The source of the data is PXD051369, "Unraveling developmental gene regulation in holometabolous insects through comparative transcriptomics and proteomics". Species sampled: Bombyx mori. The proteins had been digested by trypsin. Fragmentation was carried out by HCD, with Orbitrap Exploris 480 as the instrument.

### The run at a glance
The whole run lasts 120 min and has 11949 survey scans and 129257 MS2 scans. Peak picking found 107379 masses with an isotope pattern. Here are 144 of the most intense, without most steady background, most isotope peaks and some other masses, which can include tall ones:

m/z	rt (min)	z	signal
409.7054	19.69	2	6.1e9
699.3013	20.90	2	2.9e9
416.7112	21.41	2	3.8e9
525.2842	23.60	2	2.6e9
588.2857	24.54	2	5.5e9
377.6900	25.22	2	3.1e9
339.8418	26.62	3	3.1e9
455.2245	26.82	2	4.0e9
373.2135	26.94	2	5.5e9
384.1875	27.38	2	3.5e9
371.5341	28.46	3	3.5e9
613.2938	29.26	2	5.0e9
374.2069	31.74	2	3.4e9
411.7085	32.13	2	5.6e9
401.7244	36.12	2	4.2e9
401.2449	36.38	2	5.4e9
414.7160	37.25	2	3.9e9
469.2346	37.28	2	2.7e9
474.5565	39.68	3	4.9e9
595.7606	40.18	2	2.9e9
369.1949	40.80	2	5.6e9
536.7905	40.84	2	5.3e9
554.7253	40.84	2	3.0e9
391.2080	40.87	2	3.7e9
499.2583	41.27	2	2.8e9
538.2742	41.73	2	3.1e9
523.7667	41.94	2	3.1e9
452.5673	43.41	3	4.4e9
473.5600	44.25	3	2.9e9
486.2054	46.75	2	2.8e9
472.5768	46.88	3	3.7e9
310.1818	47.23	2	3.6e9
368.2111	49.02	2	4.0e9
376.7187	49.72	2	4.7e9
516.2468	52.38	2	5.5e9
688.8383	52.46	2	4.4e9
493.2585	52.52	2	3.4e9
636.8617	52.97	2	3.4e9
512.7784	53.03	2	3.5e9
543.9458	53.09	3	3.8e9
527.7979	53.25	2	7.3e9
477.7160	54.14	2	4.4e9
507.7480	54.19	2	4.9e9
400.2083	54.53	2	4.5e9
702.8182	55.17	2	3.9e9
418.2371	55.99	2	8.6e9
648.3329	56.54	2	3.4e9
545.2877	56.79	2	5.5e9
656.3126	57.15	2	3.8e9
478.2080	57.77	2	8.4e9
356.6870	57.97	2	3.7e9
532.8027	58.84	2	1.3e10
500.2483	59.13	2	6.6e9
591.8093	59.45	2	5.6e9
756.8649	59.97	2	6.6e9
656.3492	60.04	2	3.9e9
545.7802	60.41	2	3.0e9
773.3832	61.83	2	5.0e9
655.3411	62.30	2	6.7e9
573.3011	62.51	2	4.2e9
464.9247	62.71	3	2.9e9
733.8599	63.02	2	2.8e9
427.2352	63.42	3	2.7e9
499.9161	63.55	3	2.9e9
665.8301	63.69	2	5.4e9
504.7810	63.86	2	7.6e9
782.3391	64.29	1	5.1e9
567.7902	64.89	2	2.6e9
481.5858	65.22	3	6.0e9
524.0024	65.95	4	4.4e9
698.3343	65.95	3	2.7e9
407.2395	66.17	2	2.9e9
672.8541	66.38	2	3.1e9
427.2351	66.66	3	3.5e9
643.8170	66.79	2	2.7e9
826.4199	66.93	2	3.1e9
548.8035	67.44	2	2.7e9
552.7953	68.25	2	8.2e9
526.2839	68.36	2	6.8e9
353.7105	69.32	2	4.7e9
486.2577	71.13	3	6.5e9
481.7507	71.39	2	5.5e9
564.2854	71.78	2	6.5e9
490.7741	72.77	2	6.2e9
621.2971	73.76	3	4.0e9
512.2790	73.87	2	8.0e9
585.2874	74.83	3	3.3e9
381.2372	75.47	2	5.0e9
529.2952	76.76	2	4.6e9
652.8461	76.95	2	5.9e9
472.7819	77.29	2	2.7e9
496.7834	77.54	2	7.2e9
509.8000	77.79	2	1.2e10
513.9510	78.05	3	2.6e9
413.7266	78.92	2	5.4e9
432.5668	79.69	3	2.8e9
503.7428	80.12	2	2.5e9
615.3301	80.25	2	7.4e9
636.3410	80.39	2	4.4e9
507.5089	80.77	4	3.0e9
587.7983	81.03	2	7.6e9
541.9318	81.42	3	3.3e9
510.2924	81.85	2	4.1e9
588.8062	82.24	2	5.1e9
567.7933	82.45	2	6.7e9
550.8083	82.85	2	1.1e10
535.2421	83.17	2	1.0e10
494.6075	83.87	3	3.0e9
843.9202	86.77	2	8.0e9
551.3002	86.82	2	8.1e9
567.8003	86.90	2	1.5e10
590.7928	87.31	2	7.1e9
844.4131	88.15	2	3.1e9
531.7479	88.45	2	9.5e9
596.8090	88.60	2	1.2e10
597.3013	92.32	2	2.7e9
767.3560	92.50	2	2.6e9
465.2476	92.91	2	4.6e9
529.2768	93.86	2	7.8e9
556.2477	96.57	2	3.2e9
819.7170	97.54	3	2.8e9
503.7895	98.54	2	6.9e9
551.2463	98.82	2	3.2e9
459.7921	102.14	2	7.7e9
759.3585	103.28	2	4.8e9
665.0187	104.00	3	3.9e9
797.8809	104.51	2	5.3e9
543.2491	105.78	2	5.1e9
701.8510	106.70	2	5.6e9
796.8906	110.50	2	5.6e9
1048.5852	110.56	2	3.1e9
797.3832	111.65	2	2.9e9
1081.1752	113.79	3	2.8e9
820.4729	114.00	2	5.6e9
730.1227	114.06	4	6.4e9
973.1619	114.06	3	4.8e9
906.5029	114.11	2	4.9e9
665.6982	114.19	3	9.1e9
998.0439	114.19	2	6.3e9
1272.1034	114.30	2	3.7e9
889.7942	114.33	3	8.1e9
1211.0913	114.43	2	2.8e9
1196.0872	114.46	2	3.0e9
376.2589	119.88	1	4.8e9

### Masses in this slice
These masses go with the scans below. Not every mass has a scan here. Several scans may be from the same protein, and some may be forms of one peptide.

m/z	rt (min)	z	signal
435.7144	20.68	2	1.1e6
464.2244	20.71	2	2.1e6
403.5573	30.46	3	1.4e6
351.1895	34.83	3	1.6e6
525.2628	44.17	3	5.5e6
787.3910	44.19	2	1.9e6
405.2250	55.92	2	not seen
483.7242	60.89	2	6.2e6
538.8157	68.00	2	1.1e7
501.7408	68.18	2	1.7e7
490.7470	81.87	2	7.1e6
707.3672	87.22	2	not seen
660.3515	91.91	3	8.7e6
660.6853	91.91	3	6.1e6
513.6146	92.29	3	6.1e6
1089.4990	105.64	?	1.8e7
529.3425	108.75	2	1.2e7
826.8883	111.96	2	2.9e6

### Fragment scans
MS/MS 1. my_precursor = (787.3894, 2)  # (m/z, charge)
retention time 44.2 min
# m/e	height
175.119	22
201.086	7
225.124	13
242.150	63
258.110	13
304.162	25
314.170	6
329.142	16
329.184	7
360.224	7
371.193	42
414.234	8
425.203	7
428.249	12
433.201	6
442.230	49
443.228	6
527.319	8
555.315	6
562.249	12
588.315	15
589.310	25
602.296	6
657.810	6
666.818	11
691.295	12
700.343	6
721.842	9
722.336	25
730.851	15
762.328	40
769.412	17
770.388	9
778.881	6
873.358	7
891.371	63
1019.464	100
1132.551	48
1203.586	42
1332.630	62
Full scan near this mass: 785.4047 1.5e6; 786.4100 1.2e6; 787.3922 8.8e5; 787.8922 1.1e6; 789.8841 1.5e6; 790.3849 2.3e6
Fragment matches: [(175.12, "y1"), (304.16, "y2"), (433.20, "y3"), (562.25, "y4"), (691.30, "y5"), (762.33, "y6"), (891.37, "y7"), (1019.46, "y8"), (1132.55, "y9"), (1203.59, "y10"), (602.30, "y10++"), (1332.63, "y11"), (666.82, "y11++"), (730.85, "y12++"), (242.15, "b2"), (371.19, "b3"), (442.23, "b4"), (555.32, "b5"), (873.36, "y7-H2O"), (657.81, "y11-H2O++"), (721.84, "y12-H2O++"), (722.34, "y12-NH3++"), (225.12, "b2-NH3"), (425.20, "b4-NH3"), (414.23, "a4"), (527.32, "a5"), (778.88, "prec-NH3++"), (201.09, "internal-EA"), (258.11, "internal-QE"), (314.17, "internal-EAI"), (329.18, "internal-KEA")]
Putative IDs:
1) IQEAIKEAEEEER | 0.99

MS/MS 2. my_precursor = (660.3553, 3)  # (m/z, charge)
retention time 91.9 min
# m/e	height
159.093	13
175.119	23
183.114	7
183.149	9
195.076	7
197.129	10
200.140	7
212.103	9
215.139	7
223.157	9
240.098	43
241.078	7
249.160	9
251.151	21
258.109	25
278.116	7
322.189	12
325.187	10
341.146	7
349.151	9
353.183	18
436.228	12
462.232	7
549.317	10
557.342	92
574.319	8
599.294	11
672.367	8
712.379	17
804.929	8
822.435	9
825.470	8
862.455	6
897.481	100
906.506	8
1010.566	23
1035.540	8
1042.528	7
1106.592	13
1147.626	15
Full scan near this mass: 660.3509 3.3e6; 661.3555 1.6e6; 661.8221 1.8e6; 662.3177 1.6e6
Fragment matches: [(175.12, "y1"), (557.34, "y5"), (672.37, "y6"), (897.48, "y8"), (1010.57, "y9"), (1147.63, "y10"), (574.32, "y10++"), (804.93, "y14++"), (258.11, "b2"), (240.10, "b2-H2O"), (353.18, "b3-H2O"), (197.13, "internal-LT-H2O"), (215.14, "internal-LT"), (223.16, "internal-LH-CO"), (251.15, "internal-LH"), (278.12, "internal-YN"), (322.19, "internal-ALH"), (341.15, "internal-PQD"), (349.15, "internal-YNA"), (436.23, "internal-NALH"), (462.23, "internal-LYNA")]
Putative IDs:
1) EQLYNALHLPQDPALTR | 0.90

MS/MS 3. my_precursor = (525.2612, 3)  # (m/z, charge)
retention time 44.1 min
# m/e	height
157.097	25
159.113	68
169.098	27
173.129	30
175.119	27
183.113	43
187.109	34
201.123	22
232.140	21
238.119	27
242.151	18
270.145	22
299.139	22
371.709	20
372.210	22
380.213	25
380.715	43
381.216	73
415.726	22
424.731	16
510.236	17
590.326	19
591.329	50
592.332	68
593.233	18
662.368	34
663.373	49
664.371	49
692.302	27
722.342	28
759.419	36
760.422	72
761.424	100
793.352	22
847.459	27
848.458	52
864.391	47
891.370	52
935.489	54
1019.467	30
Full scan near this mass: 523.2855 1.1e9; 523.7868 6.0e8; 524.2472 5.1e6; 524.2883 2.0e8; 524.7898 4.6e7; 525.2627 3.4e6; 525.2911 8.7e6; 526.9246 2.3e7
The same neutral mass as scan 1, in a different charge state and at about the same time. The peaks in common include scan 1's b2, y1, y7 and y8.
Fragment matches: [(175.12, "y1"), (891.37, "y7"), (1019.47, "y8"), (510.24, "y8++"), (242.15, "b2"), (722.34, "y12-NH3++")]
Putative IDs:
1) IQEAIKEAEEEER | 0.90

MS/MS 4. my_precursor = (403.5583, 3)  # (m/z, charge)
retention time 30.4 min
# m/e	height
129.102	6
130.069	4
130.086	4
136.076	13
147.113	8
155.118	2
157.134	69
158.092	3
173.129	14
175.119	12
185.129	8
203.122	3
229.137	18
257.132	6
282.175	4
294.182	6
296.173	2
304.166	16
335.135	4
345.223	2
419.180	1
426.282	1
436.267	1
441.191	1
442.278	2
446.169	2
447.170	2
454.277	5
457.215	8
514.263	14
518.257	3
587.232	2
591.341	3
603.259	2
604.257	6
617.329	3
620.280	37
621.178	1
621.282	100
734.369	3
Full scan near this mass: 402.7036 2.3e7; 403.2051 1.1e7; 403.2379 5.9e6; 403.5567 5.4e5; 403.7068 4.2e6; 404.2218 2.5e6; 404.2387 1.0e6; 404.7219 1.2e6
Fragment matches: [(175.12, "y1"), (304.17, "y2"), (518.26, "y4"), (617.33, "y5"), (454.28, "b4"), (591.34, "b5"), (296.17, "b5++"), (158.09, "y1-NH3"), (436.27, "b4-H2O"), (426.28, "a4")]
Putative IDs:
1) RLPSHVVDER isolated at M+1 | 0.85

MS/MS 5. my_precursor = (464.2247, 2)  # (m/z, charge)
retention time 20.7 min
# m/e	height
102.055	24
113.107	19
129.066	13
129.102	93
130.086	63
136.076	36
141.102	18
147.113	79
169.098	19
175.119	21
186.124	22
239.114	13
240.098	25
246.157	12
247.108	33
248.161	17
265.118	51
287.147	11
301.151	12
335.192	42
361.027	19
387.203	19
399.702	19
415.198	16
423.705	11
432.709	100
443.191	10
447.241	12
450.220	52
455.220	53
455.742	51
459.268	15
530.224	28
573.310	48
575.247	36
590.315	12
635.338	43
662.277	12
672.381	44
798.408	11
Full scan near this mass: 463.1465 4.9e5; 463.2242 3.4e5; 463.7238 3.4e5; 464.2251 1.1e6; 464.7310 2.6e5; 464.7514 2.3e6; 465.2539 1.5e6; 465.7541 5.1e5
Fragment matches: [(147.11, "y1"), (248.16, "y2"), (335.19, "y3"), (450.22, "y4"), (186.12, "b1"), (129.10, "y1-H2O"), (130.09, "y1-NH3"), (575.25, "b4-H2O"), (662.28, "b5-H2O"), (455.22, "prec-H2O++"), (102.06, "immonium E"), (136.08, "immonium Y")]
Putative IDs:
1) [Carbamidomethyl]-KYEDSTK | 0.45
2) K[Carbamidomethyl]YEDSTK | 0.45
Positional isomers that this scan does not fully resolve.

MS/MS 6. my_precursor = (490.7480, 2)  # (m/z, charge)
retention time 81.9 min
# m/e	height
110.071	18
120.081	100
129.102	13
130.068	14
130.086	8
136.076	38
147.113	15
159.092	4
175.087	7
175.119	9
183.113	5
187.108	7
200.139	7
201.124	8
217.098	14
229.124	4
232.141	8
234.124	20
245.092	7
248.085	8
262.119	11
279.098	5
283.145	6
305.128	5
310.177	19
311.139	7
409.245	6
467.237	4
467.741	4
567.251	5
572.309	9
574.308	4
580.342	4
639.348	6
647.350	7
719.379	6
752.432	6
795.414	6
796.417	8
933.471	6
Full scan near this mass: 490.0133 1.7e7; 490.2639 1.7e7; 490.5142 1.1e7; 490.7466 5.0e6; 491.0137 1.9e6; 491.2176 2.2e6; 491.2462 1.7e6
Fragment matches: [(147.11, "y1"), (310.18, "y2"), (409.25, "y3"), (572.31, "y4"), (719.38, "y5"), (262.12, "b2"), (129.10, "y1-H2O"), (130.09, "y1-NH3"), (245.09, "b2-NH3"), (234.12, "a2"), (283.15, "internal-FY-CO"), (311.14, "internal-FY"), (120.08, "immonium F"), (136.08, "immonium Y")]
Putative IDs:
1) NFFYVYK | 0.99

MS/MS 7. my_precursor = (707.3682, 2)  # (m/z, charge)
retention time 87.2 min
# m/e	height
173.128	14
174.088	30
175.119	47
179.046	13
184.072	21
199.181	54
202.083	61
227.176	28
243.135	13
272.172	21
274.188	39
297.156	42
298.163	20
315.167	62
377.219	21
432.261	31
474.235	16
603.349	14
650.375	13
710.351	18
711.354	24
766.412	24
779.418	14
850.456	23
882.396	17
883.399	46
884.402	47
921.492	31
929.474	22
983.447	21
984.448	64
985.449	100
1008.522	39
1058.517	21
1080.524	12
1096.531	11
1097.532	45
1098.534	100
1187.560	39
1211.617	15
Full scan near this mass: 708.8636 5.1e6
Fragment matches: [(175.12, "y1"), (274.19, "y2"), (603.35, "y5"), (766.41, "y6"), (929.47, "y7"), (1058.52, "y8"), (1187.56, "y9"), (227.18, "b2"), (199.18, "a2")]
Putative IDs:
1) ILEEYYLTDVR | 0.99

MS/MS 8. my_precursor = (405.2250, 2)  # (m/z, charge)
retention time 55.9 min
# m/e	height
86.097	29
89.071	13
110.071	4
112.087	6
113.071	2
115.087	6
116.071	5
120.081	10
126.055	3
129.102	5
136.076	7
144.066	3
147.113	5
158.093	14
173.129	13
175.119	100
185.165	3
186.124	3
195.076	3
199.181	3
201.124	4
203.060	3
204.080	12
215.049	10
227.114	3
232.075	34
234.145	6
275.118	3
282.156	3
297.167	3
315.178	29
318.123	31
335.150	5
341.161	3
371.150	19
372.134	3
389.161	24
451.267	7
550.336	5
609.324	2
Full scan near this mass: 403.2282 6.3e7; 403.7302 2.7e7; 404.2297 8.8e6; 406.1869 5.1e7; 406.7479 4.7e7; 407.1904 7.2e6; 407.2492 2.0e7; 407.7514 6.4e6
Fragment matches: [(147.11, "y1"), (234.15, "y2"), (609.32, "y5"), (201.12, "b2"), (129.10, "y1-H2O"), (173.13, "a2"), (86.10, "immonium L/I"), (120.08, "immonium F")]
Putative IDs:
1) SIEVFSK | 0.90

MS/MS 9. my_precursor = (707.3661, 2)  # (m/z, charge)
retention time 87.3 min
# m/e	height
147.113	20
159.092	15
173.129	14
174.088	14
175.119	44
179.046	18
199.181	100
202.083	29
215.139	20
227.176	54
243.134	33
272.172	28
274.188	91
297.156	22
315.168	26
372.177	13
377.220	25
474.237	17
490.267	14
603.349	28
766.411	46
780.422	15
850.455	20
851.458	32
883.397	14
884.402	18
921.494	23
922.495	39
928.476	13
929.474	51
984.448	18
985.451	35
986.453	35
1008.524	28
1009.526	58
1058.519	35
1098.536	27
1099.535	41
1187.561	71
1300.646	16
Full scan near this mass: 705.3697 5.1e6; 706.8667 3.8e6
The same precursor as scan 7 and at about the same time. Shared peaks include that scan's b2, y1, y2, y5, y6, y7, y8 and y9.
Fragment matches: [(175.12, "y1"), (274.19, "y2"), (490.27, "y4"), (603.35, "y5"), (766.41, "y6"), (929.47, "y7"), (1058.52, "y8"), (1187.56, "y9"), (1300.65, "y10"), (227.18, "b2"), (199.18, "a2"), (215.14, "internal-LT"), (243.13, "internal-LE"), (372.18, "internal-LEE")]
Putative IDs:
1) ILEEYYLTDVR | 0.99

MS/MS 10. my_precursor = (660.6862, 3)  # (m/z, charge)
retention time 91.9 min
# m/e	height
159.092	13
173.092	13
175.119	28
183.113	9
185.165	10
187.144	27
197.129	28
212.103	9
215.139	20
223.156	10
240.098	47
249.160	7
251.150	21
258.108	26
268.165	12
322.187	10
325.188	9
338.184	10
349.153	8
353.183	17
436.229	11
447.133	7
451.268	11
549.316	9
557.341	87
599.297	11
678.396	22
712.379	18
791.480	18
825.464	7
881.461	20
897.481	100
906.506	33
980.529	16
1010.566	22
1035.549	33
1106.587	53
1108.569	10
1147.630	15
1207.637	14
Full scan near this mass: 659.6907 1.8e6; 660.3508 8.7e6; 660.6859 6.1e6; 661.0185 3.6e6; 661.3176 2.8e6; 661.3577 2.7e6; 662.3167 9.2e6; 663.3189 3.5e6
Fragment matches: [(175.12, "y1"), (557.34, "y5"), (897.48, "y8"), (1010.57, "y9"), (1147.63, "y10"), (258.11, "b2"), (240.10, "b2-H2O"), (353.18, "b3-H2O"), (187.14, "internal-LT-CO"), (197.13, "internal-LT-H2O"), (215.14, "internal-LT"), (223.16, "internal-LH-CO"), (251.15, "internal-LH"), (322.19, "internal-ALH"), (349.15, "internal-YNA"), (436.23, "internal-NALH")]
Putative IDs:
1) EQLYNALHLPQDPALTR isolated at M+1 | 0.90

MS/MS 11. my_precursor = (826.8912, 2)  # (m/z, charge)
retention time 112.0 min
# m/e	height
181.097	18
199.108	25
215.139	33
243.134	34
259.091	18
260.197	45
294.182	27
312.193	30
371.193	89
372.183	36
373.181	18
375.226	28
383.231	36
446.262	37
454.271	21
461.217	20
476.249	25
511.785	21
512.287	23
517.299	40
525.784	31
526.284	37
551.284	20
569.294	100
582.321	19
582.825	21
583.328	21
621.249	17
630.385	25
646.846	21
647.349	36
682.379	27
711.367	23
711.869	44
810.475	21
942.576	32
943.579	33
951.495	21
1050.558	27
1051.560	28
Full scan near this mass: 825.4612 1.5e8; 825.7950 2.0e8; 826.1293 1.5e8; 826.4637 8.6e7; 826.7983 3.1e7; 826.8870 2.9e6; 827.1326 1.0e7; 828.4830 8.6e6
Fragment matches: nothing assigned
Putative IDs:
1) SSSVMIIFN[Deamidated]GMYFR | 0.25

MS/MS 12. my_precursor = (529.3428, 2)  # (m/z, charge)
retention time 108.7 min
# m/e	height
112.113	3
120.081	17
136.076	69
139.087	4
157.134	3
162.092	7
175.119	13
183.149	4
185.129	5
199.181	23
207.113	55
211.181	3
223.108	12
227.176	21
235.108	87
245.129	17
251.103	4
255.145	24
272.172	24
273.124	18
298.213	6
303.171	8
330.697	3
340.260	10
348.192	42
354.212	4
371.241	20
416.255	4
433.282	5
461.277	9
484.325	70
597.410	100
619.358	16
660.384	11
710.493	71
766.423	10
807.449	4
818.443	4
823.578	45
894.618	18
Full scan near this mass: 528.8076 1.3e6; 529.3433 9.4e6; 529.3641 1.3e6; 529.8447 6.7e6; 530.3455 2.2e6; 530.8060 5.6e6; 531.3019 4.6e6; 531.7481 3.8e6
Fragment matches: [(175.12, "y1"), (272.17, "y2"), (371.24, "y3"), (484.33, "y4"), (597.41, "y5"), (710.49, "y6"), (823.58, "y7"), (894.62, "y8"), (235.11, "b2"), (348.19, "b3"), (461.28, "b4"), (255.15, "y2-NH3"), (354.21, "y3-NH3"), (207.11, "a2"), (433.28, "a4"), (157.13, "internal-AL-CO"), (185.13, "internal-AL"), (199.18, "internal-LL-CO"), (227.18, "internal-LL"), (298.21, "internal-ALL"), (340.26, "internal-LLI"), (136.08, "immonium Y")]
Putative IDs:
1) YALLILVPR | 0.99

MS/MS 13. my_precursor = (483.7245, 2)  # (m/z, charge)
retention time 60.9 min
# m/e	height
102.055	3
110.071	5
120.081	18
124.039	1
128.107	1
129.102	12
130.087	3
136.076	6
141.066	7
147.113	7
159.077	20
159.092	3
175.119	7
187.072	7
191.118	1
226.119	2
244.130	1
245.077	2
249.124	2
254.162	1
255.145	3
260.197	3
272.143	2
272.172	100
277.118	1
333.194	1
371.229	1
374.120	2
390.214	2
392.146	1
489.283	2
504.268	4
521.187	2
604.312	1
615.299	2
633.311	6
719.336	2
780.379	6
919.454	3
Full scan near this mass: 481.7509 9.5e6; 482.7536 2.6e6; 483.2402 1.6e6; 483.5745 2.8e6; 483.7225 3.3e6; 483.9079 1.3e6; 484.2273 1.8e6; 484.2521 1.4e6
Fragment matches: [(147.11, "y1"), (260.20, "y2"), (504.27, "y4"), (633.31, "y5"), (780.38, "y6"), (187.07, "b2"), (129.10, "y1-H2O"), (130.09, "y1-NH3"), (371.23, "y3-H2O"), (615.30, "y5-H2O"), (159.08, "a2"), (374.12, "internal-EDE"), (392.15, "internal-FED"), (521.19, "internal-FEDE"), (102.06, "immonium E"), (120.08, "immonium F")]
Putative IDs:
1) DAFEDELK | 0.99

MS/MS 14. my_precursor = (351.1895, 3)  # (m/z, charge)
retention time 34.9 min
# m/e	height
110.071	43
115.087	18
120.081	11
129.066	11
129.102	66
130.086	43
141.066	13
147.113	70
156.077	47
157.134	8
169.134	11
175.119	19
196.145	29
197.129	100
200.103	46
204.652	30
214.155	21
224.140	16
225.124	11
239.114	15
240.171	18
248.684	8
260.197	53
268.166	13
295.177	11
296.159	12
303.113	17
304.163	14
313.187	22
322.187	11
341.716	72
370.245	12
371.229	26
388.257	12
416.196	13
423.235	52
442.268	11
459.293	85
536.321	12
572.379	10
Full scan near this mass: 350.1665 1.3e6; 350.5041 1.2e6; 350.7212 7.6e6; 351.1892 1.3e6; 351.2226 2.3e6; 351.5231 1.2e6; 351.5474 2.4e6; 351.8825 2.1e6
Fragment matches: [(175.12, "y1"), (304.16, "y2"), (110.07, "immonium H")]
Putative IDs:
1) LPSHVVDER | 0.90

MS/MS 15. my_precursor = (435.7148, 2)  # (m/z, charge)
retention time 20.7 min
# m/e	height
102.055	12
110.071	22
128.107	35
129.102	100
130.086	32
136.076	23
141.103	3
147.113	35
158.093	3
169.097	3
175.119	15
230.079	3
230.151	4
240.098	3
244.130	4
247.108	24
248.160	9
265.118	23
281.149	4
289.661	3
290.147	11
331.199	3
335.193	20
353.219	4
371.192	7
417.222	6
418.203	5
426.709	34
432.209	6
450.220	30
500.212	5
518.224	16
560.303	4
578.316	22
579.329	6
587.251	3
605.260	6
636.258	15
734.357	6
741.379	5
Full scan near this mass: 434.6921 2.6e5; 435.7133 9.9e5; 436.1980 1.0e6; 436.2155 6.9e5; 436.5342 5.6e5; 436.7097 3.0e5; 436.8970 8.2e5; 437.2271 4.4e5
Fragment matches: [(147.11, "y1"), (248.16, "y2"), (335.19, "y3"), (450.22, "y4"), (129.10, "y1-H2O"), (130.09, "y1-NH3"), (230.15, "y2-H2O"), (432.21, "y4-H2O"), (518.22, "b4-H2O"), (605.26, "b5-H2O"), (426.71, "prec-H2O++"), (102.06, "immonium E"), (136.08, "immonium Y")]
Putative IDs:
1) KYEDSTK | 0.99

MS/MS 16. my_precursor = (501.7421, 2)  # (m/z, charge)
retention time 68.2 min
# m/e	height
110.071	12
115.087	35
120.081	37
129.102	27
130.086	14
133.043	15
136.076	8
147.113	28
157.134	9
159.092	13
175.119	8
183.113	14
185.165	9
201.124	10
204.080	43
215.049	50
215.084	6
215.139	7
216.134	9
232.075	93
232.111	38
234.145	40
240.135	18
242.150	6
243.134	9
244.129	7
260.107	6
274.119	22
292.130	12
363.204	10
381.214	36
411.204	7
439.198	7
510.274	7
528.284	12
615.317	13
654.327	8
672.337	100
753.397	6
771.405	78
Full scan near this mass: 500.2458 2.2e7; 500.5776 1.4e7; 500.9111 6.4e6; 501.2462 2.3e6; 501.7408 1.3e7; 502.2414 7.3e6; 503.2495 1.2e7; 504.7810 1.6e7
Fragment matches: [(147.11, "y1"), (234.15, "y2"), (381.21, "y3"), (528.28, "y4"), (615.32, "y5"), (672.34, "y6"), (771.41, "y7"), (232.08, "b2"), (129.10, "y1-H2O"), (130.09, "y1-NH3"), (216.13, "y2-H2O"), (363.20, "y3-H2O"), (510.27, "y4-H2O"), (654.33, "y6-H2O"), (753.40, "y7-H2O"), (204.08, "a2"), (232.11, "internal-C[Carbamidomethyl]V-CO"), (244.13, "internal-VGS"), (260.11, "internal-C[Carbamidomethyl]V"), (274.12, "internal-GSF-H2O"), (292.13, "internal-GSF"), (439.20, "internal-GSFF"), (120.08, "immonium F"), (133.04, "immonium C(cam)")]
Putative IDs:
1) AC[Carbamidomethyl]VGSFFSK | 0.99

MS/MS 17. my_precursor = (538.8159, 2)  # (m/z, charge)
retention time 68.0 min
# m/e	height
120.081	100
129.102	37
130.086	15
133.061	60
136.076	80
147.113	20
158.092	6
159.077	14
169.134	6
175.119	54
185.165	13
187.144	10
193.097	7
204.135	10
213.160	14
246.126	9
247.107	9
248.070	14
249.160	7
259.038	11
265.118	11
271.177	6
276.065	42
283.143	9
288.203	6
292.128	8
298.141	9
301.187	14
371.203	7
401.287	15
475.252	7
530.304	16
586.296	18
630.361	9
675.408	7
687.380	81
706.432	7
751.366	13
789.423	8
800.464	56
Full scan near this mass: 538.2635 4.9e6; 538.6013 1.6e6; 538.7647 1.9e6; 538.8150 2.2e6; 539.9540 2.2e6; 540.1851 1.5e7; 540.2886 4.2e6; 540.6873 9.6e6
Fragment matches: [(175.12, "y1"), (288.20, "y2"), (401.29, "y3"), (371.20, "b3"), (789.42, "b7"), (158.09, "y1-NH3"), (271.18, "y2-NH3"), (530.30, "prec-NH3++"), (120.08, "immonium F")]
Putative IDs:
1) RVDGTFLLR | 0.99

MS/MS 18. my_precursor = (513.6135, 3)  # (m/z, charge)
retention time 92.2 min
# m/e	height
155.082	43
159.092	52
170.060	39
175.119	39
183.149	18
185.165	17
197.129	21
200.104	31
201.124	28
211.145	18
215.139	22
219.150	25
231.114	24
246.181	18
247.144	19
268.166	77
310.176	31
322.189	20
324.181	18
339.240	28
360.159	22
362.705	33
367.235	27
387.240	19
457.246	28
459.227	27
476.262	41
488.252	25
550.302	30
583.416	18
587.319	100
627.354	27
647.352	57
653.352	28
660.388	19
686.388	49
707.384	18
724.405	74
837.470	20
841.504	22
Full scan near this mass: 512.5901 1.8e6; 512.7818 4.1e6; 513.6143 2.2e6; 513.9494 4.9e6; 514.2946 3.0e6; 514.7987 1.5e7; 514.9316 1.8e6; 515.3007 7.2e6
Fragment matches: [(310.18, "y2"), (457.25, "y3"), (627.35, "y5"), (724.41, "y6"), (362.71, "y6++"), (488.25, "b4"), (587.32, "b5"), (686.39, "b6"), (707.38, "y6-NH3"), (268.17, "internal-PGL"), (360.16, "internal-PFD"), (459.23, "internal-PFDV")]
Putative IDs:
1) KPFDVVEPGLFYK | 0.99

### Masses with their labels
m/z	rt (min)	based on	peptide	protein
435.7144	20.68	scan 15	KYEDSTK	CDC37
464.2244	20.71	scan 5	[Carbamidomethyl]-KYEDSTK (site uncertain)	CDC37
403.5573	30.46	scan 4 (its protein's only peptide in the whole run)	RLPSHVVDER isolated at M+1	uccr (rests on one peptide)
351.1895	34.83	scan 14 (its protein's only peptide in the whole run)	LPSHVVDER	uccr (rests on one peptide)
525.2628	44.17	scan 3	IQEAIKEAEEEER	CDC37
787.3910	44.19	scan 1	IQEAIKEAEEEER	CDC37
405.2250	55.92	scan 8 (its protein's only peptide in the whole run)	SIEVFSK	Menorin-like domain-containing protein (A0A8R1WPG5) (rests on one peptide)
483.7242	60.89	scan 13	DAFEDELK	CDC37
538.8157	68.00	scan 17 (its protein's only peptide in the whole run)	RVDGTFLLR	Protein vav (A0A8R2C723) (rests on one peptide)
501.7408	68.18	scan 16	AC[Carbamidomethyl]VGSFFSK	CDC37
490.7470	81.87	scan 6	NFFYVYK	Serpin-10 (C0J8G0)
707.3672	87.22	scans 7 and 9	ILEEYYLTDVR	Serpin-10 (C0J8G0)
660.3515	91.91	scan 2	EQLYNALHLPQDPALTR	Serpin-10 (C0J8G0)
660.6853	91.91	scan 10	EQLYNALHLPQDPALTR isolated at M+1	Serpin-10 (C0J8G0)
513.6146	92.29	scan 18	KPFDVVEPGLFYK	Serpin-10 (C0J8G0)
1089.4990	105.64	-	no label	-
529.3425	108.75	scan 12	YALLILVPR	Serpin-10 (C0J8G0)
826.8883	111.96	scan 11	SSSVMIIFN[Deamidated]GMYFR (only a guess)	Serpin-10 (C0J8G0), if the peptide is right

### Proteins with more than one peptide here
- Scans 1, 3, 5, 13, 15 and 16: 4 peptides of Hsp90 co-chaperone Cdc37 (CDC37, Q5CCL4). These scans cover residues 166-172, 231-239, 249-256 and 270-282 of its 372 residues.
- Scans 2, 6, 7, 9, 10, 12 and 18: 5 peptides of Serpin-10 (100272175, C0J8G0). These scans cover residues 80-96, 121-127, 138-148, 301-313 and 352-360 of its 513 residues. Scan 11 may belong here too.
- Scans 4 and 14: 2 peptides of Cytochrome b-c1 complex subunit 7 (uccr, Q19P02). These scans cover residues 55-64 of its 117 residues.